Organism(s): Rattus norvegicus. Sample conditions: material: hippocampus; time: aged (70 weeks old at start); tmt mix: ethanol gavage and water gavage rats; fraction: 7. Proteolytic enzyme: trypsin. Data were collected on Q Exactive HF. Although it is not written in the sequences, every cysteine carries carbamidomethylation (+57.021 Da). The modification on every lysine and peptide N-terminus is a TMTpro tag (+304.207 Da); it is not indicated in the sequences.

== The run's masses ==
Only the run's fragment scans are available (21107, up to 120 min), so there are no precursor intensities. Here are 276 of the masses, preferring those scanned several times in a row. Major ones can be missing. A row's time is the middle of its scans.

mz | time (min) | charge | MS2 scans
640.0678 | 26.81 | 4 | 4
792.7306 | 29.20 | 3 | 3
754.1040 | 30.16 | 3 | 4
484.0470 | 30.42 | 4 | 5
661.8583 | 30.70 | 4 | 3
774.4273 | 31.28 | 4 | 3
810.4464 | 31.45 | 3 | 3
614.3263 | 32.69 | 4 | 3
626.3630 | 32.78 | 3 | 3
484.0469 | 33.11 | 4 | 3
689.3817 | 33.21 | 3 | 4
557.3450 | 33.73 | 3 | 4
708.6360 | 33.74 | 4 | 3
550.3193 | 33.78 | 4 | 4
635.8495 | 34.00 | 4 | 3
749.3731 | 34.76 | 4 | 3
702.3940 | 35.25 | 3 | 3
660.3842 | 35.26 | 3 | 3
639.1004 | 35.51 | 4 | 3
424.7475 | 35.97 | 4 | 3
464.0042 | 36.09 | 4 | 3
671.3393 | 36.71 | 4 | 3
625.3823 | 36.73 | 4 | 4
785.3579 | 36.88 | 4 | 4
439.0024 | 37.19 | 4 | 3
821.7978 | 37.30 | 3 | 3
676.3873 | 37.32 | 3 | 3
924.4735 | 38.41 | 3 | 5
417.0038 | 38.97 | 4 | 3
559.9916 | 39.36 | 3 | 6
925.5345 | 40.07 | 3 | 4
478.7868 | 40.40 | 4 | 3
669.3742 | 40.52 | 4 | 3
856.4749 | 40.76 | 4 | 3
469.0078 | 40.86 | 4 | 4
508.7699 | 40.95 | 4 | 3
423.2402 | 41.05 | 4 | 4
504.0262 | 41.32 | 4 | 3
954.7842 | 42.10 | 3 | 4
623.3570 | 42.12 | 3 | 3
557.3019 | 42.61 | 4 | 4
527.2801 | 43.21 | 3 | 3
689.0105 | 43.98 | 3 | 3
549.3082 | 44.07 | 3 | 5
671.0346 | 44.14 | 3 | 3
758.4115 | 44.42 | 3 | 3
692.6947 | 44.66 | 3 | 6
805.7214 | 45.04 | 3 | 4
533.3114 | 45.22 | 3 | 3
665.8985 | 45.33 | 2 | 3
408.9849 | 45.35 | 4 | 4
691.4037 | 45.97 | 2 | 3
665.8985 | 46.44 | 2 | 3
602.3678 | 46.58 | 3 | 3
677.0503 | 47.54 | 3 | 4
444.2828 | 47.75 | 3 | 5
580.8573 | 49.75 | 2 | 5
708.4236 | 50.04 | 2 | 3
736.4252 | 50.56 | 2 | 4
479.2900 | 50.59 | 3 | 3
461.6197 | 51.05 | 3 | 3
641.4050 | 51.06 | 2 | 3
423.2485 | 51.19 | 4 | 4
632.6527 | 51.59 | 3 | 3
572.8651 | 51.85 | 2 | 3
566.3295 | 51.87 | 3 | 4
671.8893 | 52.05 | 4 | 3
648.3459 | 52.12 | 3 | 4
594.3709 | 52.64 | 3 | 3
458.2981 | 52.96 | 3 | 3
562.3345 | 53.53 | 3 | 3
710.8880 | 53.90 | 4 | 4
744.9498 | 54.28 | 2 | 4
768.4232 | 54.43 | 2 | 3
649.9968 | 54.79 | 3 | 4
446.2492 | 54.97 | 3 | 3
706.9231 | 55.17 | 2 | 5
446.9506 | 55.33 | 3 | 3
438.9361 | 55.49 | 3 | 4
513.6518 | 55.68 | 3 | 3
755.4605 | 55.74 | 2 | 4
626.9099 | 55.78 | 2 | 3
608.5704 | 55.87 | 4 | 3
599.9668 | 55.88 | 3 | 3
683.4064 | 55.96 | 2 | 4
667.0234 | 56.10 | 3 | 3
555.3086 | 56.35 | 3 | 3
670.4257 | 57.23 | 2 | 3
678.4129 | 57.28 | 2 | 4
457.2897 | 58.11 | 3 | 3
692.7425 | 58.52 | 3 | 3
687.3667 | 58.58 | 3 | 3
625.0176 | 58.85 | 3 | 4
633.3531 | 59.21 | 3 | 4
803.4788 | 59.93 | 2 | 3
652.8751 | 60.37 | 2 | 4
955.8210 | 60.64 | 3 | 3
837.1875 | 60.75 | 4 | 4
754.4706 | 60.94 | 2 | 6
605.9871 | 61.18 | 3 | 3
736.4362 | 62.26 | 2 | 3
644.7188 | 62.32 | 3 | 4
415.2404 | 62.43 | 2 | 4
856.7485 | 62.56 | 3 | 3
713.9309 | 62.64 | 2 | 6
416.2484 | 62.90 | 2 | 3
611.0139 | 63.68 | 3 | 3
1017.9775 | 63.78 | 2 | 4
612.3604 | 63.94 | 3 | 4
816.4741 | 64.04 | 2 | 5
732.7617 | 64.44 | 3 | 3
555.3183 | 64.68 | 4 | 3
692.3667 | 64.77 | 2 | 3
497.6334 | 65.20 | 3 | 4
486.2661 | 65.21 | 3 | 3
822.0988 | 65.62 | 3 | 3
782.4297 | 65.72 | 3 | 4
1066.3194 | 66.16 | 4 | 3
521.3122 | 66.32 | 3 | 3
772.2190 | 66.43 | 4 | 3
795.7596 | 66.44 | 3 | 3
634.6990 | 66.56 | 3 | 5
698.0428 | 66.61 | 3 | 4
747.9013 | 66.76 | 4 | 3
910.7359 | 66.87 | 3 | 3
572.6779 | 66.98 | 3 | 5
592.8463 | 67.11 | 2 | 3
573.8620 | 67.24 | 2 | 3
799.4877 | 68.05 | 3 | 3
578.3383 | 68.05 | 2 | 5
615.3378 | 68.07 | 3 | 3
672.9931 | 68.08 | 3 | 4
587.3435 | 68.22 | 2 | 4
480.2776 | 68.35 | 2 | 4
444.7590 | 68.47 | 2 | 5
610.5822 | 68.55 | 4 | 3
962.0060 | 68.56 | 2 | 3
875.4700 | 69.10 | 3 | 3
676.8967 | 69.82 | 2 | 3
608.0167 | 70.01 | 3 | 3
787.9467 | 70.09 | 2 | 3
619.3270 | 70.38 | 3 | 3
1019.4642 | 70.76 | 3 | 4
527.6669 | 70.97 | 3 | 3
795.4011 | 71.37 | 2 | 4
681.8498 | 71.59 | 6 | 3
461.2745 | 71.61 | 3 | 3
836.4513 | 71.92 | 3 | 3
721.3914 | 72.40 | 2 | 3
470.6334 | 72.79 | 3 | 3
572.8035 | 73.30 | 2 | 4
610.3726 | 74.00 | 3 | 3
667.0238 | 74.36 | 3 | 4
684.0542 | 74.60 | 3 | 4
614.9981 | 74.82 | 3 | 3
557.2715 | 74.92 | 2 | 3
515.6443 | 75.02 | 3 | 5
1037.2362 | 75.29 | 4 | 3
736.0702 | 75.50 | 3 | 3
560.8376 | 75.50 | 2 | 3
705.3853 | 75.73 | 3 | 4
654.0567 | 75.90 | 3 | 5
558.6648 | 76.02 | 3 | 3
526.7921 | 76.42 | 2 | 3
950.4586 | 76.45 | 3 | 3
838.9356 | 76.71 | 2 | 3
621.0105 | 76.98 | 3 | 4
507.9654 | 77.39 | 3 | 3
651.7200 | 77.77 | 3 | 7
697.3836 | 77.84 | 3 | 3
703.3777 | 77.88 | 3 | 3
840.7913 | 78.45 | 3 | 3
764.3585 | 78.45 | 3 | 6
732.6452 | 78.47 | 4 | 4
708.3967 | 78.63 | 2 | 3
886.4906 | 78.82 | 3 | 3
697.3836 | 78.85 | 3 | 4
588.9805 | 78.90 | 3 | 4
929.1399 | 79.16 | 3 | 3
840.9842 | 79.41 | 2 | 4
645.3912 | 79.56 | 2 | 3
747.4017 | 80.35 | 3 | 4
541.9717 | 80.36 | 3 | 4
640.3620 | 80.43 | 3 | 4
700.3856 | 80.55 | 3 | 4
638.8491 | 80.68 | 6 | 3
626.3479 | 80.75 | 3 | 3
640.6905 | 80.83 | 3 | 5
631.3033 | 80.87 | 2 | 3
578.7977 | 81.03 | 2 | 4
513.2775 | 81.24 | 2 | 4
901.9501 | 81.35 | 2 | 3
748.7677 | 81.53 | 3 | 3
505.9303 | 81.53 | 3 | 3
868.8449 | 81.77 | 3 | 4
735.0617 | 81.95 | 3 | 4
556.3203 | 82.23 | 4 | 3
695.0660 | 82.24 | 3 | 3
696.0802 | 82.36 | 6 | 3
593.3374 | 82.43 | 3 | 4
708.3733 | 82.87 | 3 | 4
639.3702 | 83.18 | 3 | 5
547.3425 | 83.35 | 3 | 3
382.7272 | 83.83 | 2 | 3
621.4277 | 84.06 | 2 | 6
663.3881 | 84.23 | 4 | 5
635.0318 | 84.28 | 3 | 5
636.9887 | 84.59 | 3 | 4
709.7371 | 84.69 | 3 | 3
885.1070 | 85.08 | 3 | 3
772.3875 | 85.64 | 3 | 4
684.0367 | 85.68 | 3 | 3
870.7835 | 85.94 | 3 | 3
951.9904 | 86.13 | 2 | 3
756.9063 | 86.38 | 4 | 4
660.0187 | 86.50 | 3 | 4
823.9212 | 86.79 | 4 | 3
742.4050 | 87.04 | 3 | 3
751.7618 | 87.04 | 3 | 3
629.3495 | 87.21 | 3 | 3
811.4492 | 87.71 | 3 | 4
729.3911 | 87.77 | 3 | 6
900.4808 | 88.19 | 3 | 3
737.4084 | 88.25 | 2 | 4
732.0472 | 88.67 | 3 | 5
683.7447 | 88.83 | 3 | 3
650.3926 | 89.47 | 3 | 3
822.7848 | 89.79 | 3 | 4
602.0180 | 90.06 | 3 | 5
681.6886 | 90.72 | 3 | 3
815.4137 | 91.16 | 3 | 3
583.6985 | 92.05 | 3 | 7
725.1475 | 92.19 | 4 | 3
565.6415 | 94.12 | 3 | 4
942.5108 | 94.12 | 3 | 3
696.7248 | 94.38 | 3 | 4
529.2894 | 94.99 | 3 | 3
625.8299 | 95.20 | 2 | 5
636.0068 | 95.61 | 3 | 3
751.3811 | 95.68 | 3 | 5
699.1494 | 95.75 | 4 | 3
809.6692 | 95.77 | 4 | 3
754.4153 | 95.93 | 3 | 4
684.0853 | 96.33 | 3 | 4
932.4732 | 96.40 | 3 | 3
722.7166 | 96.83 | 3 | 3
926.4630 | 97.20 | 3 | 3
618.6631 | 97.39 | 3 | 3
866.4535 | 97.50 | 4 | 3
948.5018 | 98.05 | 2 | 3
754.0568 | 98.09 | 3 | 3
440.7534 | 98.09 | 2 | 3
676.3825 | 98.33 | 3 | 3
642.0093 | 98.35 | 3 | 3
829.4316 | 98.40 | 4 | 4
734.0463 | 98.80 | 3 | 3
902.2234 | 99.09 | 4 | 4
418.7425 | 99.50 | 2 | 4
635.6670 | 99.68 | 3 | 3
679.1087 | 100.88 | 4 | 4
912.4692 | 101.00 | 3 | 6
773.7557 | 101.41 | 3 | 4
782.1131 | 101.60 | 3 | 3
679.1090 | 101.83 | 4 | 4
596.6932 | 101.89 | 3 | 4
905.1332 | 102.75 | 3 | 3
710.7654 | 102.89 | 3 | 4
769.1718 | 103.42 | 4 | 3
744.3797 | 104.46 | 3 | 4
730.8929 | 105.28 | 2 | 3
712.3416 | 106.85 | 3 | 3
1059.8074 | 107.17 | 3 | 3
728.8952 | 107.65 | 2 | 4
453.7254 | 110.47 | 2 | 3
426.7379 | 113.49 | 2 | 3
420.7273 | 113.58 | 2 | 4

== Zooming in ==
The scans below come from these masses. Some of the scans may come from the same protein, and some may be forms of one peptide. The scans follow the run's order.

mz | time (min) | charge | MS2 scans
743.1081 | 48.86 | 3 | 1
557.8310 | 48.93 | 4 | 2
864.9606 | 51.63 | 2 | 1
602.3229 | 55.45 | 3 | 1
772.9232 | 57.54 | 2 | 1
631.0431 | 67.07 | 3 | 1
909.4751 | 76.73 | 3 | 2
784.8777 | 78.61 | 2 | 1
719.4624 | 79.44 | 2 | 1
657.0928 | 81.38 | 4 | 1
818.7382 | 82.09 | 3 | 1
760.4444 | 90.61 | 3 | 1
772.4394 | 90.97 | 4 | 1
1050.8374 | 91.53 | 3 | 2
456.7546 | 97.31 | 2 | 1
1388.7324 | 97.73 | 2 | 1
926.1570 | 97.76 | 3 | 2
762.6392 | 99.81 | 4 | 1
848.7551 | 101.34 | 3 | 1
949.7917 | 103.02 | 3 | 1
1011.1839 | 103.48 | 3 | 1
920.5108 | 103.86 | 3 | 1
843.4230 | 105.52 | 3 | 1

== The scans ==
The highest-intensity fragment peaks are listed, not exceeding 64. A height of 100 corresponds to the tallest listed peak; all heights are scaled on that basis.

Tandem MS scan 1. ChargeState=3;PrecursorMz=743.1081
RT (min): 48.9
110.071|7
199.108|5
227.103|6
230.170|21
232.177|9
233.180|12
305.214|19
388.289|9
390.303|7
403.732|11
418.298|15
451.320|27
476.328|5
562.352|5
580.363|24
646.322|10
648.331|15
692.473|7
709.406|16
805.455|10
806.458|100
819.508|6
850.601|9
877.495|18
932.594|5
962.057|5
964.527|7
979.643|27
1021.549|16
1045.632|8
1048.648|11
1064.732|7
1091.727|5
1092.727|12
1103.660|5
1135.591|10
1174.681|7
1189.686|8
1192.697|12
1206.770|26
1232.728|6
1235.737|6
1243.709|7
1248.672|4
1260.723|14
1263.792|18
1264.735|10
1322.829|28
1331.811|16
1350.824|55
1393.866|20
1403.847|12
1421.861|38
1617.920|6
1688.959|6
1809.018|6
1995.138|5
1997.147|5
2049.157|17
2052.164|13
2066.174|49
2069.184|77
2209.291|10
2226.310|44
Labelled peaks:
m/z 451.320: y1
m/z 580.363: y2
m/z 709.406: y3
m/z 806.458: y4
m/z 403.732: y4^2
m/z 877.495: y5
m/z 964.527: y6
m/z 1021.549: y7
m/z 1135.591: y8
m/z 1248.672: y9
m/z 418.298: b1
m/z 850.601: b2
m/z 979.643: b3
m/z 1092.727: b4
m/z 1206.770: b5
m/z 1263.792: b6
m/z 1350.824: b7
m/z 1421.861: b8
m/z 562.352: y2-18
m/z 1403.847: b8-18
m/z 390.303: a1
m/z 1064.732: a4
m/z 1322.829: a7
m/z 1393.866: a8
m/z 199.108: internal PE-28
m/z 227.103: internal PE
m/z 305.214: intact tag
Rank 1: LKELNGSAPEEK
Confidence: near certain, 99%
From: Phospholipase A-2-activating protein (Plaa, P54319)

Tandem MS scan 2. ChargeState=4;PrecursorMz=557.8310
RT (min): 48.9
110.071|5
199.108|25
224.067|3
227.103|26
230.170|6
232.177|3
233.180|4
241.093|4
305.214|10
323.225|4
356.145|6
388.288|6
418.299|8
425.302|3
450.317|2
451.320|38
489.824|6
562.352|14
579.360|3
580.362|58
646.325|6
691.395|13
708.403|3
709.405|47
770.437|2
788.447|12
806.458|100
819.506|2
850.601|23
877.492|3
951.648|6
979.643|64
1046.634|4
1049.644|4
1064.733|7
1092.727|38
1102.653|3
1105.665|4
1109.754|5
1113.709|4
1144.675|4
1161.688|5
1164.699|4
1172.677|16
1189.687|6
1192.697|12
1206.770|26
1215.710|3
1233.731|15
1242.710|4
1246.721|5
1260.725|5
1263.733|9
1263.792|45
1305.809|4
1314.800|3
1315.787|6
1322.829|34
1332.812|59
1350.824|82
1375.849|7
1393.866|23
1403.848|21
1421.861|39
Labelled peaks:
m/z 451.320: y1
m/z 580.362: y2
m/z 709.405: y3
m/z 806.458: y4
m/z 877.492: y5
m/z 418.299: b1
m/z 850.601: b2
m/z 979.643: b3
m/z 1092.727: b4
m/z 1206.770: b5
m/z 1263.792: b6
m/z 1350.824: b7
m/z 1421.861: b8
m/z 562.352: y2-18
m/z 691.395: y3-18
m/z 788.447: y4-18
m/z 1332.812: b7-18
m/z 1403.848: b8-18
m/z 951.648: a3
m/z 1064.733: a4
m/z 1322.829: a7
m/z 1393.866: a8
m/z 199.108: internal PE-28
m/z 227.103: internal PE
m/z 356.145: internal PEE
m/z 305.214: intact tag
Rank 1: LKELNGSAPEEK isolated at M+1
Confidence: very likely, 90%
From: Phospholipase A-2-activating protein (Plaa, P54319)

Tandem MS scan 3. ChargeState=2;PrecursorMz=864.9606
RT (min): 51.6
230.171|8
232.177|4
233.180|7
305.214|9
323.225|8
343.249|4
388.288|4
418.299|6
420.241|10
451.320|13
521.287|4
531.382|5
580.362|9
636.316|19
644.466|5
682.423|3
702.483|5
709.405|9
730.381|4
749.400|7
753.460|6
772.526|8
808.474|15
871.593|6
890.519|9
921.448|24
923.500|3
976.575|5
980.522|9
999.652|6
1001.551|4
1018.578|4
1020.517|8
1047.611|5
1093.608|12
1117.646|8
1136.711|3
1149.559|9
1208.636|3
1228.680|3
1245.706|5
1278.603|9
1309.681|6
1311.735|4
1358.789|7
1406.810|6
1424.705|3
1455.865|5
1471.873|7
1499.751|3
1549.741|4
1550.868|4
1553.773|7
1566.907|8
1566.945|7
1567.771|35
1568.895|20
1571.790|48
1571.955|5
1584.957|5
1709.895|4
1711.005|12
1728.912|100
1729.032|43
Labelled peaks:
m/z 451.320: y1
m/z 580.362: y2
m/z 709.405: y3
m/z 808.474: y4
m/z 923.500: y5
m/z 980.522: y6
m/z 1093.608: y7
m/z 1208.636: y8
m/z 1309.681: y9
m/z 420.241: b1
m/z 521.287: b2
m/z 636.316: b3
m/z 749.400: b4
m/z 921.448: b6
m/z 1020.517: b7
m/z 1149.559: b8
m/z 1278.603: b9
m/z 1728.912: prec
m/z 305.214: intact tag
Rank 1: DTDLGDVEEK
Confidence: near certain, 99%
From: Sec1 family domain containing 2 (Scfd2, Q5U2R9)

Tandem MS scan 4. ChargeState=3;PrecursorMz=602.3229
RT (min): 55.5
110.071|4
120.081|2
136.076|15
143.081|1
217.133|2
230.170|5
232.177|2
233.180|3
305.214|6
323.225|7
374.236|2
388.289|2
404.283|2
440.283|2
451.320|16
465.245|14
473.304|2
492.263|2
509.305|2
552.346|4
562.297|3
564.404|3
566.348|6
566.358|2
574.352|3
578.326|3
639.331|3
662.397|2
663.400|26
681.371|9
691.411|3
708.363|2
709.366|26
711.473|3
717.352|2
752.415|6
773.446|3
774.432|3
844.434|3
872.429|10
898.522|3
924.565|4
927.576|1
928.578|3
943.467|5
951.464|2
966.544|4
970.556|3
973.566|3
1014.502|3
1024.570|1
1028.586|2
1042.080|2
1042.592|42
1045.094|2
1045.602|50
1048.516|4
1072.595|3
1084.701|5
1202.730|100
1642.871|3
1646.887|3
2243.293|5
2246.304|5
Labelled peaks:
m/z 451.320: y1
m/z 566.348: y2
m/z 663.400: y3
m/z 465.245: b1
m/z 562.297: b2
m/z 709.366: b3
m/z 872.429: b4
m/z 943.467: b5
m/z 1014.502: b6
m/z 773.446: y4-18
m/z 774.432: y4-17
m/z 681.371: a3
m/z 844.434: a4
m/z 120.081: Imm-F
m/z 136.076: Imm-Y
m/z 305.214: intact tag
Rank 1: CPFYAAQPDK
Confidence: near certain, 99%
From: Heme oxygenase 2 (Hmox2, P23711)

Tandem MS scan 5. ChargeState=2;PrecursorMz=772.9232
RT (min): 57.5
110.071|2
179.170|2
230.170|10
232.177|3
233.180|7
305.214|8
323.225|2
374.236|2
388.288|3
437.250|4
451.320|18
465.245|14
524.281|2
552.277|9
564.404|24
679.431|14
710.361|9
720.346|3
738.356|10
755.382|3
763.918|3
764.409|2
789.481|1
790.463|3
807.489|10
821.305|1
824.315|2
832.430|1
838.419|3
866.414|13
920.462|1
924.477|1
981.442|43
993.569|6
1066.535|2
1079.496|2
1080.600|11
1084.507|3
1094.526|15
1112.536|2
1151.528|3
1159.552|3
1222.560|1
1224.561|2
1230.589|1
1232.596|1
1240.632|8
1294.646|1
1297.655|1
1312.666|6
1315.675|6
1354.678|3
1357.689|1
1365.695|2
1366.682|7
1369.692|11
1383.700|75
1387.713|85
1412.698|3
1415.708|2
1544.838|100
Labelled peaks:
m/z 451.320: y1
m/z 564.404: y2
m/z 679.431: y3
m/z 807.489: y4
m/z 993.569: y5
m/z 1080.600: y6
m/z 465.245: b1
m/z 552.277: b2
m/z 738.356: b3
m/z 866.414: b4
m/z 981.442: b5
m/z 1094.526: b6
m/z 789.481: y4-18
m/z 790.463: y4-17
m/z 720.346: b3-18
m/z 437.250: a1
m/z 524.281: a2
m/z 710.361: a3
m/z 838.419: a4
m/z 1066.535: a6
m/z 763.918: prec-18^2
m/z 764.409: prec-17^2
m/z 1544.838: prec
m/z 305.214: intact tag
Rank 1: CSWQDLK
Confidence: near certain, 99%
From: Serine and arginine rich splicing factor 4 (Srsf4, G3V798)

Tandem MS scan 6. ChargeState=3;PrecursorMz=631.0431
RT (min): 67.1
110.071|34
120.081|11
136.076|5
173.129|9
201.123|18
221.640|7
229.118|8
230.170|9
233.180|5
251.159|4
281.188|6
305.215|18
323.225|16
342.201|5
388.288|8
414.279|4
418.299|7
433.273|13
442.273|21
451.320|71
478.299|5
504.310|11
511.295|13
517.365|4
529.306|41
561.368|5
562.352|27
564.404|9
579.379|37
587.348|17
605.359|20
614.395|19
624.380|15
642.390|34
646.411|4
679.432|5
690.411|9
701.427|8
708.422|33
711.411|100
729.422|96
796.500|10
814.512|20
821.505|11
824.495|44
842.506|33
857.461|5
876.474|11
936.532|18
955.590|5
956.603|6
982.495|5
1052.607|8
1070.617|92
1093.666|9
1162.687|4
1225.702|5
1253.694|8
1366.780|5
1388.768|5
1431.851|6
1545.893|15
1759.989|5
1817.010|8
Labelled peaks:
m/z 451.320: y1
m/z 579.379: y2
m/z 708.422: y3
m/z 821.505: y4
m/z 936.532: y5
m/z 442.273: b1
m/z 221.640: b1^2
m/z 529.306: b2
m/z 642.390: b3
m/z 729.422: b4
m/z 842.506: b5
m/z 955.590: b6
m/z 478.299: b6^2
m/z 1070.617: b7
m/z 561.368: y2-18
m/z 562.352: y2-17
m/z 690.411: y3-18
m/z 1431.851: y10-18
m/z 511.295: b2-18
m/z 624.380: b3-18
m/z 711.411: b4-18
m/z 824.495: b5-18
m/z 1052.607: b7-18
m/z 414.279: a1
m/z 614.395: a3
m/z 701.427: a4
m/z 814.512: a5
m/z 173.129: internal SL-28
m/z 201.123: internal SL
m/z 229.118: internal LD
m/z 342.201: internal LLD
m/z 110.071: Imm-H
m/z 305.215: intact tag
Rank 1: HSLSLLDLEQK
Confidence: near certain, 99%
From: Peroxisomal biogenesis factor 3 (Pex3, Q9JJK4)

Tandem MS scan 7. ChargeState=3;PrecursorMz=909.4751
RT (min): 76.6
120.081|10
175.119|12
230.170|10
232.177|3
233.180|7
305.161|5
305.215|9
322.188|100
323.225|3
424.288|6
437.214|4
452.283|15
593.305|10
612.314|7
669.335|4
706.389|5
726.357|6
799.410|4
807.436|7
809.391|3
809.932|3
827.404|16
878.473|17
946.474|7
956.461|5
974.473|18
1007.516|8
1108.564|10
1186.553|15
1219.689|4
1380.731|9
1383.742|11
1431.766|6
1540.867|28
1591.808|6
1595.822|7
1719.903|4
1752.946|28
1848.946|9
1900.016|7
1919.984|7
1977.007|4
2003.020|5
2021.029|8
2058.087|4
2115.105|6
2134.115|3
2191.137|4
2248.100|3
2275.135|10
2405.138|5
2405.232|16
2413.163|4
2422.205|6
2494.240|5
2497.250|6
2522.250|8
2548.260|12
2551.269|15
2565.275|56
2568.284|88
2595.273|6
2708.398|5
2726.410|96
Labelled peaks:
m/z 175.119: y1
m/z 322.188: y2
m/z 437.214: y3
m/z 593.305: y5
m/z 706.389: y6
m/z 807.436: y7
m/z 878.473: y8
m/z 1007.516: y9
m/z 1108.564: y10
m/z 1540.867: y11
m/z 1752.946: y13
m/z 1900.016: y14
m/z 2058.087: y16
m/z 2115.105: y17
m/z 2275.135: y18
m/z 452.283: b1
m/z 612.314: b2
m/z 669.335: b3
m/z 726.357: b4
m/z 827.404: b5
m/z 974.473: b6
m/z 1186.553: b8
m/z 809.932: b9^2
m/z 1719.903: b10
m/z 1848.946: b11
m/z 1919.984: b12
m/z 2021.029: b13
m/z 2134.115: b14
m/z 2191.137: b15
m/z 2405.232: b17
m/z 305.161: y2-17
m/z 809.391: b5-18
m/z 956.461: b6-18
m/z 2003.020: b13-18
m/z 424.288: a1
m/z 799.410: a5
m/z 946.474: a6
m/z 2726.410: prec
m/z 120.081: Imm-F
m/z 305.215: intact tag
Rank 1: FCGGTFPDKTEATIGVDFR
Confidence: near certain, 99%
From: small monomeric GTPase (Rab33a, D3ZCU8)

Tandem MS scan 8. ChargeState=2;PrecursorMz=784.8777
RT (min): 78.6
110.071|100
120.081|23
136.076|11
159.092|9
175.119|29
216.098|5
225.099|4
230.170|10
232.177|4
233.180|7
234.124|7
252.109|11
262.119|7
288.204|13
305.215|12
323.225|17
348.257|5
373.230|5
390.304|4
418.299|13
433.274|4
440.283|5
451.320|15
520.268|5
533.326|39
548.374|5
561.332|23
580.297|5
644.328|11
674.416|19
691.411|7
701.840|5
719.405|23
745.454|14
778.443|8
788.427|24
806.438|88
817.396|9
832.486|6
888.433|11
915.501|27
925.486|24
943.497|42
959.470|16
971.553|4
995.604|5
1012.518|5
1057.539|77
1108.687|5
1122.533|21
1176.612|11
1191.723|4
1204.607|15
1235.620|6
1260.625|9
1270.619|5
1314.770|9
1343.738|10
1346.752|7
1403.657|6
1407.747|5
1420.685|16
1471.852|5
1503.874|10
Labelled peaks:
m/z 418.299: b1
m/z 533.326: b2
m/z 719.405: b3
m/z 806.438: b4
m/z 943.497: b5
m/z 1057.539: b6
m/z 1204.607: b7
m/z 788.427: b4-18
m/z 925.486: b5-18
m/z 520.268: b6-18^2
m/z 644.328: b8-18^2
m/z 701.840: b9-17^2
m/z 390.304: a1
m/z 691.411: a3
m/z 778.443: a4
m/z 915.501: a5
m/z 1176.612: a7
m/z 216.098: internal TN
m/z 225.099: internal SH
m/z 234.124: internal NF-28
m/z 252.109: internal HN
m/z 262.119: internal NF
m/z 110.071: Imm-H
m/z 120.081: Imm-F
m/z 159.092: Imm-W
m/z 305.215: intact tag
Rank 1: LDWSHNFTNM
Confidence: near certain, 99%
From: Citrate synthase, mitochondrial (Cs, Q8VHF5)

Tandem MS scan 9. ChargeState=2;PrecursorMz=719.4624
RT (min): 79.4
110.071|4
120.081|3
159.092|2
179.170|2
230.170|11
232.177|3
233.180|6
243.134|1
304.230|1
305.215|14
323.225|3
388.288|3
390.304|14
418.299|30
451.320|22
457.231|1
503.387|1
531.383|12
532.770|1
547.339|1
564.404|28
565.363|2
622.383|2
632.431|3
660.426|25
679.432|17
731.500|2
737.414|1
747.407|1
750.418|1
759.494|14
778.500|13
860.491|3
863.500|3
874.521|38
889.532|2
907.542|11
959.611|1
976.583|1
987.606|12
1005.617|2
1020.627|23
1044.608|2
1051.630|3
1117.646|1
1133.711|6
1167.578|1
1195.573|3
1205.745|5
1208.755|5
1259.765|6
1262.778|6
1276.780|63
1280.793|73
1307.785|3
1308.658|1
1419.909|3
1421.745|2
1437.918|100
Labelled peaks:
m/z 451.320: y1
m/z 564.404: y2
m/z 679.432: y3
m/z 778.500: y4
m/z 907.542: y5
m/z 1020.627: y6
m/z 418.299: b1
m/z 531.383: b2
m/z 660.426: b3
m/z 759.494: b4
m/z 874.521: b5
m/z 987.606: b6
m/z 889.532: y5-18
m/z 390.304: a1
m/z 503.387: a2
m/z 632.431: a3
m/z 731.500: a4
m/z 959.611: a6
m/z 1437.918: prec
m/z 243.134: internal LE
m/z 457.231: internal LEVD
m/z 305.215: intact tag
Rank 1: ILEVDLK
Confidence: near certain, 99%
From: Serine and arginine rich splicing factor 4 (Srsf4, G3V798)

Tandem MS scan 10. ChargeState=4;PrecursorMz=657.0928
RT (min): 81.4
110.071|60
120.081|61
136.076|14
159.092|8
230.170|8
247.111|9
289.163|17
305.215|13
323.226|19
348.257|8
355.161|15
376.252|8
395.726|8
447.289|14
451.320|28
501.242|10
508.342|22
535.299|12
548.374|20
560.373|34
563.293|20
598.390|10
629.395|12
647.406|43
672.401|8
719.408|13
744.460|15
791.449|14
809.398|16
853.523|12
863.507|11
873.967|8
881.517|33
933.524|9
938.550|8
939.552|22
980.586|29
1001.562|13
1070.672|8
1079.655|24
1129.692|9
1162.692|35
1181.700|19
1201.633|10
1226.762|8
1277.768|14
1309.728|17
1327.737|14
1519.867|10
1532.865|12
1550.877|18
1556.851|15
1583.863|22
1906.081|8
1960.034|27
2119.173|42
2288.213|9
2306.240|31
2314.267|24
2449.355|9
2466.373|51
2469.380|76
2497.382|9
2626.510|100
Labelled peaks:
m/z 247.111: y2
m/z 809.398: y7
m/z 376.252: b1
m/z 447.289: b2
m/z 560.373: b3
m/z 744.460: b5
m/z 881.517: b6
m/z 980.586: b7
m/z 1079.655: b8
m/z 1327.737: b10
m/z 863.507: b6-18
m/z 1162.692: b9-18
m/z 1309.728: b10-18
m/z 348.257: a1
m/z 853.523: a6
m/z 563.293: internal PTNLH
m/z 110.071: Imm-H
m/z 120.081: Imm-F
m/z 305.215: intact tag
Rank 1: AALPSHVVTM(ox)LDNFPTNLHPM
Confidence: very likely, 90%
Lower-ranked matches: AALSPHVVTM(ox)LDNFPTNLHPM (long shot, 5%)
Two adjacent residues could be the other way round.
From: Citrate synthase, mitochondrial (Cs, Q8VHF5)

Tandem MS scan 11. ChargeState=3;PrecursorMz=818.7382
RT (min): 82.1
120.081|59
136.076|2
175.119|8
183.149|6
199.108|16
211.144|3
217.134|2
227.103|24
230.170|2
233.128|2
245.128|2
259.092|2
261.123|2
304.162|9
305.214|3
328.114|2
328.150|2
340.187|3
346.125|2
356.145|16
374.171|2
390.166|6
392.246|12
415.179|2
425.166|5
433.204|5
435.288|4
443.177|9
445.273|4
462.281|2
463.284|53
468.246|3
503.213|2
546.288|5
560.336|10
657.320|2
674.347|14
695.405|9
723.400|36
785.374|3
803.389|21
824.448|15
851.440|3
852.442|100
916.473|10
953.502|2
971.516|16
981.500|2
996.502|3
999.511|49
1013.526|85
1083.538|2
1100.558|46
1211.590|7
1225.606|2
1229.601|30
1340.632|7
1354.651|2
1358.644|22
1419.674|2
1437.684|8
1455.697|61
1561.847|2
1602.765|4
Labelled peaks:
m/z 175.119: y1
m/z 304.162: y2
m/z 433.204: y3
m/z 546.288: y4
m/z 674.347: y5
m/z 803.389: y6
m/z 916.473: y7
m/z 1013.526: y8
m/z 1100.558: y9
m/z 1229.601: y10
m/z 1358.644: y11
m/z 1455.697: y12
m/z 1602.765: y13
m/z 392.246: b1
m/z 463.284: b2
m/z 560.336: b3
m/z 723.400: b4
m/z 852.442: b5
m/z 999.511: b6
m/z 1225.606: b8
m/z 1354.651: b9
m/z 657.320: y5-17
m/z 785.374: y6-18
m/z 996.502: y8-17
m/z 1083.538: y9-17
m/z 1211.590: y10-18
m/z 1340.632: y11-18
m/z 1437.684: y12-18
m/z 445.273: b2-18
m/z 981.500: b6-18
m/z 435.288: a2
m/z 695.405: a4
m/z 824.448: a5
m/z 971.516: a6
m/z 183.149: internal PI-28
m/z 199.108: internal PE-28
m/z 211.144: internal PI
m/z 217.134: internal FP-28
m/z 227.103: internal PE
m/z 233.128: internal PY-28
m/z 245.128: internal FP
m/z 259.092: internal EE
m/z 261.123: internal PY
m/z 328.114: internal EES-18
m/z 340.187: internal PIE
m/z 346.125: internal EES
m/z 356.145: internal PEE
m/z 374.171: internal EFP
m/z 390.166: internal PYE
m/z 443.177: internal PEES
m/z 468.246: internal PIEQ
m/z 503.213: internal EFPE
m/z 120.081: Imm-F
m/z 136.076: Imm-Y
m/z 305.214: intact tag
Rank 1: SAPYEFPEESPIEQLEER
Confidence: near certain, 99%
From: AMP deaminase 2 (Ampd2, Q02356)

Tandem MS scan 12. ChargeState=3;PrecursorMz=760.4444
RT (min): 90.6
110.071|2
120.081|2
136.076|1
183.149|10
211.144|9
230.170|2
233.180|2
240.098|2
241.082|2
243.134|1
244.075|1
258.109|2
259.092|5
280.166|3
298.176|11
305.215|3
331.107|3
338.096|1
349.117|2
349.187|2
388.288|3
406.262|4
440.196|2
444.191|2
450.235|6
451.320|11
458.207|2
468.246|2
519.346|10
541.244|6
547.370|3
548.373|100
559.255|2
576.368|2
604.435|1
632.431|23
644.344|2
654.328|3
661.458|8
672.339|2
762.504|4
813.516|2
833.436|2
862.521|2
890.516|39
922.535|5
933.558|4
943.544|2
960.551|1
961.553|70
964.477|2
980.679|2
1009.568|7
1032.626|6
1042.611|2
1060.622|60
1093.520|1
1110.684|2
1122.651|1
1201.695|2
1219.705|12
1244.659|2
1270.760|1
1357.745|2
Labelled peaks:
m/z 451.320: y1
m/z 548.373: y2
m/z 661.458: y3
m/z 762.504: y4
m/z 922.535: y5
m/z 1009.568: y6
m/z 1122.651: y7
m/z 1219.705: y8
m/z 406.262: b1
m/z 519.346: b2
m/z 632.431: b3
m/z 890.516: b5
m/z 961.553: b6
m/z 1060.622: b7
m/z 1270.760: b9
m/z 1201.695: y8-18
m/z 943.544: b6-18
m/z 1042.611: b7-18
m/z 604.435: a3
m/z 862.521: a5
m/z 933.558: a6
m/z 1032.626: a7
m/z 183.149: internal PL-28
m/z 211.144: internal PL
m/z 241.082: internal EE-18
m/z 243.134: internal LE
m/z 259.092: internal EE
m/z 280.166: internal PLS-18
m/z 298.176: internal PLS
m/z 331.107: internal SCT-18
m/z 349.117: internal SCT
m/z 458.207: internal PLSC
m/z 559.255: internal PLSCT
m/z 672.339: internal PLSCTL
m/z 305.215: intact tag
Rank 1: TLLEEAVPLSCTLPK
Confidence: near certain, 99%
From: Similar to CLIP-170-related protein (Predicted) (Clip3, A6J9W1)

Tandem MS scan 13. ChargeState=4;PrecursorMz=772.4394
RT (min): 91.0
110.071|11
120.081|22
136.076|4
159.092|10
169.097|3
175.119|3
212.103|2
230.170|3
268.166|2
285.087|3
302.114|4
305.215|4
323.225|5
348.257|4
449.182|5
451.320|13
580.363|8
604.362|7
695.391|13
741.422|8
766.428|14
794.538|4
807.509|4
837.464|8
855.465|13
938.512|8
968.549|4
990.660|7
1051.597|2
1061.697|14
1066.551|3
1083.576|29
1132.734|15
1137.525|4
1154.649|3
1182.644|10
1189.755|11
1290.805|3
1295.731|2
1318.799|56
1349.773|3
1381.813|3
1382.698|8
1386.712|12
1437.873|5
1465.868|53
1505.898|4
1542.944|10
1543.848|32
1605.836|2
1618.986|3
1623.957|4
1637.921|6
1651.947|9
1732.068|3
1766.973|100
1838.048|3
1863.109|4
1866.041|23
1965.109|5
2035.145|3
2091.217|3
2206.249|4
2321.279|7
Labelled peaks:
m/z 451.320: y1
m/z 580.363: y2
m/z 695.391: y3
m/z 766.428: y4
m/z 837.464: y5
m/z 938.512: y6
m/z 1051.597: y7
m/z 794.538: b2
m/z 990.660: b4
m/z 1061.697: b5
m/z 1132.734: b6
m/z 1189.755: b7
m/z 1318.799: b8
m/z 1465.868: b9
m/z 1651.947: b10
m/z 1766.973: b11
m/z 1866.041: b12
m/z 1965.109: b13
m/z 1290.805: a8
m/z 1437.873: a9
m/z 1623.957: a10
m/z 1838.048: a12
m/z 268.166: internal PVA
m/z 302.114: internal WD
m/z 449.182: internal FWD
m/z 120.081: Imm-F
m/z 159.092: Imm-W
m/z 305.215: intact tag
Rank 1: GKPVAAGEFWDVVAITAADEK
Confidence: near certain, 99%
From: Putative GDP-L-fucose pyrophosphorylase (Fpgt, Q712G8)

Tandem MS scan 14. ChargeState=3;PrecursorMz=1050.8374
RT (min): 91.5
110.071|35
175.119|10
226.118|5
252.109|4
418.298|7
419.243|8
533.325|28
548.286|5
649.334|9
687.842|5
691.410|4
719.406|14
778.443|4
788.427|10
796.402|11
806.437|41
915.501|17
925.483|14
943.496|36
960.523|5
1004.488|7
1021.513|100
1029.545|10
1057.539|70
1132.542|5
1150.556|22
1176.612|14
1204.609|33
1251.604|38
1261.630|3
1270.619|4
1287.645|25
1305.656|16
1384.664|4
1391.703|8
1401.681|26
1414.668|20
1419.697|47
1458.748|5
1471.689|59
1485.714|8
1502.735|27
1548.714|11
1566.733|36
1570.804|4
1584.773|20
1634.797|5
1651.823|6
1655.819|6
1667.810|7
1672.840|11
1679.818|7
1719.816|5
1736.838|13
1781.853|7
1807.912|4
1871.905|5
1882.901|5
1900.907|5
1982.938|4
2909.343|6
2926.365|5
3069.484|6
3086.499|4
Compared with scan 8, this peptide measures about 1581.75 Da heavier. The peaks in common include that scan's b1, b2, b3, b4, b5, b6 and b7.
Labelled peaks:
m/z 175.119: y1
m/z 419.243: y3
m/z 548.286: y4
m/z 649.334: y5
m/z 796.402: y6
m/z 1021.513: y8
m/z 1150.556: y9
m/z 1251.604: y10
m/z 1414.668: y11
m/z 1471.689: y12
m/z 1584.773: y13
m/z 418.298: b1
m/z 533.325: b2
m/z 719.406: b3
m/z 806.437: b4
m/z 943.496: b5
m/z 1057.539: b6
m/z 1204.609: b7
m/z 1305.656: b8
m/z 1419.697: b9
m/z 1566.733: b10
m/z 1679.818: b11
m/z 1736.838: b12
m/z 1004.488: y8-17
m/z 1132.542: y9-18
m/z 1667.810: y14-64
m/z 1781.853: y15-64
m/z 1882.901: y16-64
m/z 788.427: b4-18
m/z 925.483: b5-18
m/z 1287.645: b8-18
m/z 1401.681: b9-18
m/z 1502.735: b10-64
m/z 1548.714: b10-18
m/z 1672.840: b12-64
m/z 1719.816: b12-17
m/z 1982.938: b14-18
m/z 691.410: a3
m/z 778.443: a4
m/z 915.501: a5
m/z 1029.545: a6
m/z 1176.612: a7
m/z 1391.703: a9
m/z 1651.823: a11
m/z 226.118: internal PQ
m/z 252.109: internal HN
m/z 110.071: Imm-H
Rank 1: LDWSHNFTNM(ox)LGYTEPQFTELMR
Confidence: near certain, 99%
From: a variant or close relative of Citrate synthase, mitochondrial (Cs, Q8VHF5)

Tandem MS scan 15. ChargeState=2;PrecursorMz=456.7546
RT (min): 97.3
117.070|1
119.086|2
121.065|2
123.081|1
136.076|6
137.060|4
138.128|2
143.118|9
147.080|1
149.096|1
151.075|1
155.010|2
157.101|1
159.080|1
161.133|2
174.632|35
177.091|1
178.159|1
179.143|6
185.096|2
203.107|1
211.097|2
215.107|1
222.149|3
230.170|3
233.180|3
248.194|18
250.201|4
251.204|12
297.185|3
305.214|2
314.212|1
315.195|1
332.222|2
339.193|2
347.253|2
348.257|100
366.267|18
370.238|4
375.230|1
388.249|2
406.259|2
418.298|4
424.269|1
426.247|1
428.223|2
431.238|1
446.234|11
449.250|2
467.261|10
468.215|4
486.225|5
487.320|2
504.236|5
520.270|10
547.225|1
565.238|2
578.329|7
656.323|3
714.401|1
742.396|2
Labelled peaks: -
Rank 1: unassigned

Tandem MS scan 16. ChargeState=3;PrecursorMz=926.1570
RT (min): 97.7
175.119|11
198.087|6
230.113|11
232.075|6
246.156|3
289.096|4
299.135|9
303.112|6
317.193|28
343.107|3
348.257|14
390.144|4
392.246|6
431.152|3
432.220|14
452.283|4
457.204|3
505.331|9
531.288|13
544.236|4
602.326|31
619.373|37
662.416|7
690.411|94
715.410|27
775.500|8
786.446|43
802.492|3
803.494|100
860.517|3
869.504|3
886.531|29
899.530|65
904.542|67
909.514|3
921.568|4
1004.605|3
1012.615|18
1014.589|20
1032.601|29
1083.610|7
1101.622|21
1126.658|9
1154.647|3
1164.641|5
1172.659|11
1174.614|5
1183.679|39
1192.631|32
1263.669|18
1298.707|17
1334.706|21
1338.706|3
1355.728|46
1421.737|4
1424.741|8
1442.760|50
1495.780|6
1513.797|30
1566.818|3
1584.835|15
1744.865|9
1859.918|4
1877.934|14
Labelled peaks:
m/z 175.119: y1
m/z 246.156: y2
m/z 317.193: y3
m/z 432.220: y4
m/z 531.288: y5
m/z 602.326: y6
m/z 715.410: y7
m/z 786.446: y8
m/z 899.530: y9
m/z 1012.615: y10
m/z 1126.658: y11
m/z 1183.679: y12
m/z 1298.707: y13
m/z 1355.728: y14
m/z 1442.760: y15
m/z 1513.797: y16
m/z 1584.835: y17
m/z 1744.865: y18
m/z 392.246: b1
m/z 505.331: b2
m/z 619.373: b3
m/z 690.411: b4
m/z 803.494: b5
m/z 904.542: b6
m/z 1032.601: b7
m/z 1192.631: b8
m/z 1263.669: b9
m/z 1334.706: b10
m/z 1421.737: b11
m/z 1877.934: b16
m/z 1338.706: y14-17
m/z 1424.741: y15-18
m/z 1495.780: y16-18
m/z 1566.818: y17-18
m/z 886.531: b6-18
m/z 1014.589: b7-18
m/z 1174.614: b8-18
m/z 1859.918: b16-18
m/z 662.416: a4
m/z 775.500: a5
m/z 1004.605: a7
m/z 1164.641: a8
m/z 230.113: internal TQ
m/z 232.075: internal CA
m/z 289.096: internal QC
m/z 303.112: internal CAA
m/z 390.144: internal TQC
Rank 1: SLNALTQCAASGDGNILALAVDAAR
Confidence: near certain, 99%
From: Methylmalonyl-CoA mutase, mitochondrial (Mmut, D3ZKG1)

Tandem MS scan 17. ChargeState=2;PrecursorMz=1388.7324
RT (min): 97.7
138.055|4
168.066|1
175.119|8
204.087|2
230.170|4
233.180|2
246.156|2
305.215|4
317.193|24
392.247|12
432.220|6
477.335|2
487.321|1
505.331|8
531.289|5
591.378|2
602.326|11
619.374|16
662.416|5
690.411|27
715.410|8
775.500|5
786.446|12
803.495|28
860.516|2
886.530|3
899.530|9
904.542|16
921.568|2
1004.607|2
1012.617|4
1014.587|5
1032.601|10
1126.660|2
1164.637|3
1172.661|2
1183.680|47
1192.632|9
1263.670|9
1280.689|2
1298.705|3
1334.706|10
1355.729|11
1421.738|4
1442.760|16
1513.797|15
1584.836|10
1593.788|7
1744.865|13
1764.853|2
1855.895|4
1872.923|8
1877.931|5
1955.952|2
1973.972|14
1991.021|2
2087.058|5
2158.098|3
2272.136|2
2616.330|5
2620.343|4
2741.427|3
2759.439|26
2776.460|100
Same neutral mass as scan 16, in a different charge state and at about the same time. The peaks in common include that scan's y11, y12, y13, y14, y15, y16, y17 and y18.
Labelled peaks:
m/z 175.119: y1
m/z 246.156: y2
m/z 317.193: y3
m/z 432.220: y4
m/z 531.289: y5
m/z 602.326: y6
m/z 715.410: y7
m/z 786.446: y8
m/z 899.530: y9
m/z 1012.617: y10
m/z 1126.660: y11
m/z 1183.680: y12
m/z 1298.705: y13
m/z 1355.729: y14
m/z 1442.760: y15
m/z 1513.797: y16
m/z 1584.836: y17
m/z 1744.865: y18
m/z 1872.923: y19
m/z 1973.972: y20
m/z 2087.058: y21
m/z 2158.098: y22
m/z 2272.136: y23
m/z 392.247: b1
m/z 505.331: b2
m/z 619.374: b3
m/z 690.411: b4
m/z 803.495: b5
m/z 904.542: b6
m/z 1032.601: b7
m/z 1192.632: b8
m/z 1263.670: b9
m/z 1334.706: b10
m/z 1421.738: b11
m/z 1593.788: b13
m/z 1764.853: b15
m/z 1877.931: b16
m/z 1991.021: b17
m/z 1280.689: y13-18
m/z 1855.895: y19-17
m/z 1955.952: y20-18
m/z 487.321: b2-18
m/z 886.530: b6-18
m/z 1014.587: b7-18
m/z 477.335: a2
m/z 591.378: a3
m/z 662.416: a4
m/z 775.500: a5
m/z 1004.607: a7
m/z 1164.637: a8
m/z 2776.460: prec
m/z 305.215: intact tag
Rank 1: SLNALTQCAASGDGNILALAVDAAR
Confidence: near certain, 99%
From: Methylmalonyl-CoA mutase, mitochondrial (Mmut, D3ZKG1)

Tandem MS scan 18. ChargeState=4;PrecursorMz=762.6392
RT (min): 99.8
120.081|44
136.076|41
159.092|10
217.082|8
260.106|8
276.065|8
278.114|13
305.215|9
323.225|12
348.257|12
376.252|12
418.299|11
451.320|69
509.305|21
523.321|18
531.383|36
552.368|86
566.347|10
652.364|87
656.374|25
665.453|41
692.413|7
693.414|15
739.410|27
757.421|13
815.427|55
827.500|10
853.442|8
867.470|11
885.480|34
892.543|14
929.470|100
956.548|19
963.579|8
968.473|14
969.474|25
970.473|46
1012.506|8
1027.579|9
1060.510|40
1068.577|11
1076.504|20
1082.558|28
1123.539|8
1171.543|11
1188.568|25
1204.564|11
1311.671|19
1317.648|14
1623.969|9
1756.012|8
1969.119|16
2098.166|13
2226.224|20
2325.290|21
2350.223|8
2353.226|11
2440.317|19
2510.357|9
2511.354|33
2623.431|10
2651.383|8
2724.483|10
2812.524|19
Labelled peaks:
m/z 451.320: y1
m/z 552.368: y2
m/z 665.453: y3
m/z 956.548: y6
m/z 1027.579: y7
m/z 376.252: b1
m/z 523.321: b2
m/z 652.364: b3
m/z 815.427: b4
m/z 929.470: b5
m/z 1060.510: b6
m/z 1188.568: b7
m/z 892.543: y6-64
m/z 963.579: y7-64
m/z 1171.543: b7-17
m/z 348.257: a1
m/z 217.082: internal SE
m/z 260.106: internal MQ
m/z 278.114: internal YN
m/z 120.081: Imm-F
m/z 136.076: Imm-Y
m/z 305.215: intact tag
Rank 1: AFEYNMQIFSELDQAGSM(ox)LTK
Confidence: near certain, 99%
From: Heme oxygenase 2 (Hmox2, P23711)

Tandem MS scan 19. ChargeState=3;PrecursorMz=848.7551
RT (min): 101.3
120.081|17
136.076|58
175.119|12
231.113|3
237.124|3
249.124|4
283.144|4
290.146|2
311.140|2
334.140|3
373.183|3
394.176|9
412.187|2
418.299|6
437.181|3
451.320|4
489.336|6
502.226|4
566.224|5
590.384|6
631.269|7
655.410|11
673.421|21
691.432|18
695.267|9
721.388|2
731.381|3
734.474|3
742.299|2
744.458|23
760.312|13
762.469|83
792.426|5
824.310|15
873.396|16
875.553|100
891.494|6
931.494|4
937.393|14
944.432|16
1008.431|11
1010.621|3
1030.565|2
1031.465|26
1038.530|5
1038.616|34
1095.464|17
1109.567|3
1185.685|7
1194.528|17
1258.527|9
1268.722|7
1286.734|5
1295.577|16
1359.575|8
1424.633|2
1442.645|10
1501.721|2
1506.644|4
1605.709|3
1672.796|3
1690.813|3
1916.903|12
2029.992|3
Labelled peaks:
m/z 175.119: y1
m/z 290.146: y2
m/z 437.181: y3
m/z 566.224: y4
m/z 695.267: y5
m/z 824.310: y6
m/z 937.393: y7
m/z 1008.431: y8
m/z 1095.464: y9
m/z 1258.527: y10
m/z 1359.575: y11
m/z 1506.644: y12
m/z 418.299: b1
m/z 489.336: b2
m/z 590.384: b3
m/z 691.432: b4
m/z 762.469: b5
m/z 875.553: b6
m/z 1038.616: b7
m/z 1185.685: b8
m/z 1286.734: b9
m/z 373.183: y3-64
m/z 502.226: y4-64
m/z 631.269: y5-64
m/z 760.312: y6-64
m/z 873.396: y7-64
m/z 944.432: y8-64
m/z 1031.465: y9-64
m/z 1194.528: y10-64
m/z 1295.577: y11-64
m/z 1442.645: y12-64
m/z 1605.709: y13-64
m/z 673.421: b4-18
m/z 744.458: b5-18
m/z 1268.722: b9-18
m/z 734.474: a5
m/z 1010.621: a7
m/z 231.113: internal FT-18
m/z 249.124: internal FT
m/z 283.144: internal YF-28
m/z 311.140: internal YF
m/z 394.176: internal YFT-18
m/z 412.187: internal YFT
m/z 120.081: Imm-F
m/z 136.076: Imm-Y
Rank 1: LATTALYFTYSALEEEM(ox)DR
Confidence: near certain, 99%
From: Heme oxygenase 2 (Hmox2, P23711)
Likely also present: MGVEAVM(ox)ALLEGTPDTPACVVSLSGNQAVR [z=4] - b4 721.388, y7 731.381, b5 792.426, b6 891.494, y9 931.494, y10 1030.565, b7 1038.530, b8 1109.567

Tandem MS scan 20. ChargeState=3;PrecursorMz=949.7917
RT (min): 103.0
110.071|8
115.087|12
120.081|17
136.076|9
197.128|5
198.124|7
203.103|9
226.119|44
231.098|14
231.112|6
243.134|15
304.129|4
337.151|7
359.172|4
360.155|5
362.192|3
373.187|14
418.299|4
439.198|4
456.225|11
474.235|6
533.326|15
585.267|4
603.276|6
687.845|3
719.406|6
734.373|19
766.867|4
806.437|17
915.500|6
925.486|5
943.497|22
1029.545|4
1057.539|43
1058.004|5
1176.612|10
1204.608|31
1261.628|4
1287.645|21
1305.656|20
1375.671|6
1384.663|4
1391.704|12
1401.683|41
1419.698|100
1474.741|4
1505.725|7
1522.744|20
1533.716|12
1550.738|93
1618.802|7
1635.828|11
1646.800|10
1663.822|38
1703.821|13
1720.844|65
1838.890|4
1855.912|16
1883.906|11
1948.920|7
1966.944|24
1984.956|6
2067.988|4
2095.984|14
Compared with scan 8, the neutral mass is about 1278.61 Da heavier. The peaks in common include that scan's b1, b2, b3, b4, b5, b6 and b7.
Labelled peaks:
m/z 362.192: y3
m/z 734.373: y6
m/z 418.299: b1
m/z 533.326: b2
m/z 719.406: b3
m/z 806.437: b4
m/z 943.497: b5
m/z 1057.539: b6
m/z 1204.608: b7
m/z 1305.656: b8
m/z 1419.698: b9
m/z 1550.738: b10
m/z 1663.822: b11
m/z 1720.844: b12
m/z 1883.906: b13
m/z 1984.956: b14
m/z 243.134: y2-18
m/z 925.486: b5-18
m/z 1287.645: b8-18
m/z 1401.683: b9-18
m/z 1533.716: b10-17
m/z 766.867: b10-18^2
m/z 1646.800: b11-17
m/z 1703.821: b12-17
m/z 1966.944: b14-18
m/z 2095.984: b15-18
m/z 915.500: a5
m/z 1029.545: a6
m/z 1176.612: a7
m/z 1391.704: a9
m/z 1522.744: a10
m/z 1635.828: a11
m/z 1855.912: a13
m/z 198.124: internal PQ-28
m/z 203.103: internal TE-28
m/z 226.119: internal PQ
m/z 231.098: internal TE
m/z 373.187: internal PQF
m/z 474.235: internal PQFT
m/z 603.276: internal PQFTE
m/z 110.071: Imm-H
m/z 120.081: Imm-F
m/z 136.076: Imm-Y
Rank 1: LDWSHNFTNMLGYTEPQFTEL
Confidence: near certain, 99%
From: a variant or close relative of Citrate synthase, mitochondrial (Cs, Q8VHF5)

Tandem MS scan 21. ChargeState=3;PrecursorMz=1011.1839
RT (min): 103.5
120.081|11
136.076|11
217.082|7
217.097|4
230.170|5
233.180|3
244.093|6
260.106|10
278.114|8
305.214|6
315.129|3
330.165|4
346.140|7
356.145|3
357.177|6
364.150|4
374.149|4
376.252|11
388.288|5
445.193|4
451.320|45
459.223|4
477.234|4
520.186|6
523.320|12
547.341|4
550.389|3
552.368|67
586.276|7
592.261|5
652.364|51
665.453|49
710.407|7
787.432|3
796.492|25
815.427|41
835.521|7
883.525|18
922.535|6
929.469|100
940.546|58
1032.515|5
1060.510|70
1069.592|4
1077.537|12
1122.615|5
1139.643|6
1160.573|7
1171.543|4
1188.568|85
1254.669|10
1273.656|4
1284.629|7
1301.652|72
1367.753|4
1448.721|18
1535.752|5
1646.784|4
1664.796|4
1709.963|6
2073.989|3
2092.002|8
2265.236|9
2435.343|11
Compared with scan 18, this peptide measures about 16.00 Da lighter. Recurring here: that scan's b3, b4, b5, b6, b7, y1, y2 and y3. Moved by the same mass: scan 18's y6 to 940.546.
Labelled peaks:
m/z 451.320: y1
m/z 552.368: y2
m/z 665.453: y3
m/z 796.492: y4
m/z 883.525: y5
m/z 940.546: y6
m/z 1139.643: y8
m/z 1254.669: y9
m/z 1367.753: y10
m/z 376.252: b1
m/z 523.320: b2
m/z 652.364: b3
m/z 815.427: b4
m/z 929.469: b5
m/z 1060.510: b6
m/z 1188.568: b7
m/z 1301.652: b8
m/z 1448.721: b9
m/z 1535.752: b10
m/z 1664.796: b11
m/z 2092.002: b15
m/z 922.535: y6-18
m/z 1122.615: y8-17
m/z 1171.543: b7-17
m/z 1284.629: b8-17
m/z 1646.784: b11-18
m/z 2073.989: b15-18
m/z 787.432: a4
m/z 1032.515: a6
m/z 1160.573: a7
m/z 1273.656: a8
m/z 217.082: internal SE
m/z 244.093: internal DQ
m/z 260.106: internal MQ
m/z 278.114: internal YN
m/z 315.129: internal DQA
m/z 330.165: internal SEL
m/z 346.140: internal FSE-18
m/z 357.177: internal LDQ
m/z 364.150: internal FSE
m/z 374.149: internal NMQ
m/z 445.193: internal SELD
m/z 477.234: internal IFSE
m/z 120.081: Imm-F
m/z 136.076: Imm-Y
m/z 305.214: intact tag
Rank 1: AFEYNMQIFSELDQAGSMLTK
Confidence: near certain, 99%
From: Heme oxygenase 2 (Hmox2, P23711)

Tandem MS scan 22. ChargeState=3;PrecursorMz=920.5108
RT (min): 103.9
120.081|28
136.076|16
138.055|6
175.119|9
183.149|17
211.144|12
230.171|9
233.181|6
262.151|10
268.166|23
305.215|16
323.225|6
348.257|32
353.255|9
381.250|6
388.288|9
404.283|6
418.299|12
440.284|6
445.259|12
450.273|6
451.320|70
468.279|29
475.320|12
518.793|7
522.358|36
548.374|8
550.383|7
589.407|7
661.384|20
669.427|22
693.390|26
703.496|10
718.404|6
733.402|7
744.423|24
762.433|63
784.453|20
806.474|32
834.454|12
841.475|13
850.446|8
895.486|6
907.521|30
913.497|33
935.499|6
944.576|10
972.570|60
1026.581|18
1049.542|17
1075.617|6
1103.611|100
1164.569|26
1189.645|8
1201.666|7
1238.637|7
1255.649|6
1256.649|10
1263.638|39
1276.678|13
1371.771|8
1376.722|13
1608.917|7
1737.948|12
Labelled peaks:
m/z 451.320: y1
m/z 522.358: y2
m/z 669.427: y3
m/z 784.453: y4
m/z 913.497: y5
m/z 1026.581: y6
m/z 1189.645: y7
m/z 1276.678: y8
m/z 475.320: b2
m/z 661.384: b4
m/z 762.433: b5
m/z 972.570: b7
m/z 1103.611: b8
m/z 895.486: y5-18
m/z 744.423: b5-18
m/z 841.475: b6-18
m/z 944.576: a7
m/z 1075.617: a8
m/z 183.149: internal PI-28
m/z 211.144: internal PI
m/z 268.166: internal PLG
m/z 381.250: internal PLGI
m/z 468.279: internal PLGIS
m/z 120.081: Imm-F
m/z 136.076: Imm-Y
m/z 305.215: intact tag
Rank 1: GIGETPIMPLGISYIEDFAK
Confidence: near certain, 98%
From: Solute carrier organic anion transporter family member 1A5 (Slco1a5, O88397) (or a close relative)

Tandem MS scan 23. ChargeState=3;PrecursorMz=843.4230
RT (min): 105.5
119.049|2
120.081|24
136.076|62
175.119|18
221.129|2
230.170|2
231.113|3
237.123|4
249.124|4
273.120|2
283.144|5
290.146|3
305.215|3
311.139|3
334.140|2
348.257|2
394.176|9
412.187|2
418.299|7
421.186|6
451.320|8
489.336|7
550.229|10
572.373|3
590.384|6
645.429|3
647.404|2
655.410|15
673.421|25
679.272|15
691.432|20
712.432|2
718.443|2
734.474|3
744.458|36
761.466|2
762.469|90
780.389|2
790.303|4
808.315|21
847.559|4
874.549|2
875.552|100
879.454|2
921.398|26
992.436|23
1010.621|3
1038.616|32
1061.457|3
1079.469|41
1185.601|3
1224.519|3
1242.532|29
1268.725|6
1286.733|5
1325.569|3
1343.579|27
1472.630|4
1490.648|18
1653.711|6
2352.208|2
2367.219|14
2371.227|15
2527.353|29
Relative to scan 19, this peptide measures about 16.00 Da lighter. The peaks in common include that scan's b3, b4, b5, b6, b7, b9, y1 and y2. Shifted by that mass: that scan's y3 to 421.186, y4 to 550.229, y5 to 679.272, y6 to 808.315, y7 to 921.398.
Labelled peaks:
m/z 175.119: y1
m/z 290.146: y2
m/z 421.186: y3
m/z 550.229: y4
m/z 679.272: y5
m/z 808.315: y6
m/z 921.398: y7
m/z 992.436: y8
m/z 1079.469: y9
m/z 1242.532: y10
m/z 1343.579: y11
m/z 1490.648: y12
m/z 1653.711: y13
m/z 418.299: b1
m/z 489.336: b2
m/z 590.384: b3
m/z 691.432: b4
m/z 762.469: b5
m/z 875.552: b6
m/z 1038.616: b7
m/z 1286.733: b9
m/z 273.120: y2-17
m/z 790.303: y6-18
m/z 1061.457: y9-18
m/z 1224.519: y10-18
m/z 1325.569: y11-18
m/z 1472.630: y12-18
m/z 572.373: b3-18
m/z 673.421: b4-18
m/z 744.458: b5-18
m/z 1268.725: b9-18
m/z 734.474: a5
m/z 847.559: a6
m/z 1010.621: a7
m/z 221.129: internal FT-28
m/z 231.113: internal FT-18
m/z 249.124: internal FT
m/z 283.144: internal YF-28
m/z 311.139: internal YF
m/z 394.176: internal YFT-18
m/z 412.187: internal YFT
m/z 120.081: Imm-F
m/z 136.076: Imm-Y
m/z 305.215: intact tag
Rank 1: LATTALYFTYSALEEEMDR
Confidence: near certain, 99%
From: Heme oxygenase 2 (Hmox2, P23711)

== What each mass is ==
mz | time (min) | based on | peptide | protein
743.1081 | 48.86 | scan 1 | LKELNGSAPEEK | Plaa
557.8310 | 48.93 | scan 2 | LKELNGSAPEEK isolated at M+1 | Plaa
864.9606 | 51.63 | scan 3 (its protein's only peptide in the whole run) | DTDLGDVEEK | Scfd2 (rests on one peptide)
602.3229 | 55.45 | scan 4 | CPFYAAQPDK | Hmox2
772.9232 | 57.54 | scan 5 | CSWQDLK | Srsf4
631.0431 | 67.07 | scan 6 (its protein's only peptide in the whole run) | HSLSLLDLEQK | Pex3 (rests on one peptide)
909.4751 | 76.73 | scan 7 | FCGGTFPDKTEATIGVDFR | Rab33a
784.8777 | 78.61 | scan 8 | LDWSHNFTNM | Cs
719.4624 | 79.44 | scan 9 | ILEVDLK | Srsf4
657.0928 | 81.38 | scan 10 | AALPSHVVTM(ox)LDNFPTNLHPM | Cs
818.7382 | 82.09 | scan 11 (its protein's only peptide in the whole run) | SAPYEFPEESPIEQLEER | Ampd2 (rests on one peptide)
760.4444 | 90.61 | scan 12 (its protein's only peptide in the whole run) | TLLEEAVPLSCTLPK | Clip3 (rests on one peptide)
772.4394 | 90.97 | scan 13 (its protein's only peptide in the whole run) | GKPVAAGEFWDVVAITAADEK | Fpgt (rests on one peptide)
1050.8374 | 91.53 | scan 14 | LDWSHNFTNM(ox)LGYTEPQFTELMR | a variant or close relative of Cs
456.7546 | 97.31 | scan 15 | no label | -
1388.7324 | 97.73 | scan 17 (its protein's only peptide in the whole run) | SLNALTQCAASGDGNILALAVDAAR | Mmut (rests on one peptide)
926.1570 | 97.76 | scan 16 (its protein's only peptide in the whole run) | SLNALTQCAASGDGNILALAVDAAR | Mmut (rests on one peptide)
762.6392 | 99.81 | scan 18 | AFEYNMQIFSELDQAGSM(ox)LTK | Hmox2
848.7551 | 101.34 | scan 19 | LATTALYFTYSALEEEM(ox)DR | Hmox2
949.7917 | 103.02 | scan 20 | LDWSHNFTNMLGYTEPQFTEL | a variant or close relative of Cs
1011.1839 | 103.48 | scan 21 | AFEYNMQIFSELDQAGSMLTK | Hmox2
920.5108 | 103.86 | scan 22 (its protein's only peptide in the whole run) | GIGETPIMPLGISYIEDFAK | Slco1a5 (or a close relative) (rests on one peptide)
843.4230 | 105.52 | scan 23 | LATTALYFTYSALEEEMDR | Hmox2

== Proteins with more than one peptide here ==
- Scans 4, 18, 19, 21 and 23: 3 peptides of Heme oxygenase 2 (Hmox2, P23711). These scans cover residues 68-86, 225-245 and 264-273 of its 315 residues.
- Scans 5 and 9: 2 peptides of Serine and arginine rich splicing factor 4 (Srsf4, G3V798). These scans cover residues 28-34 and 115-121 of its 488 residues.
- Scans 8, 10, 14 and 20: 4 peptides of Citrate synthase, mitochondrial (Cs, Q8VHF5) or of its close relatives.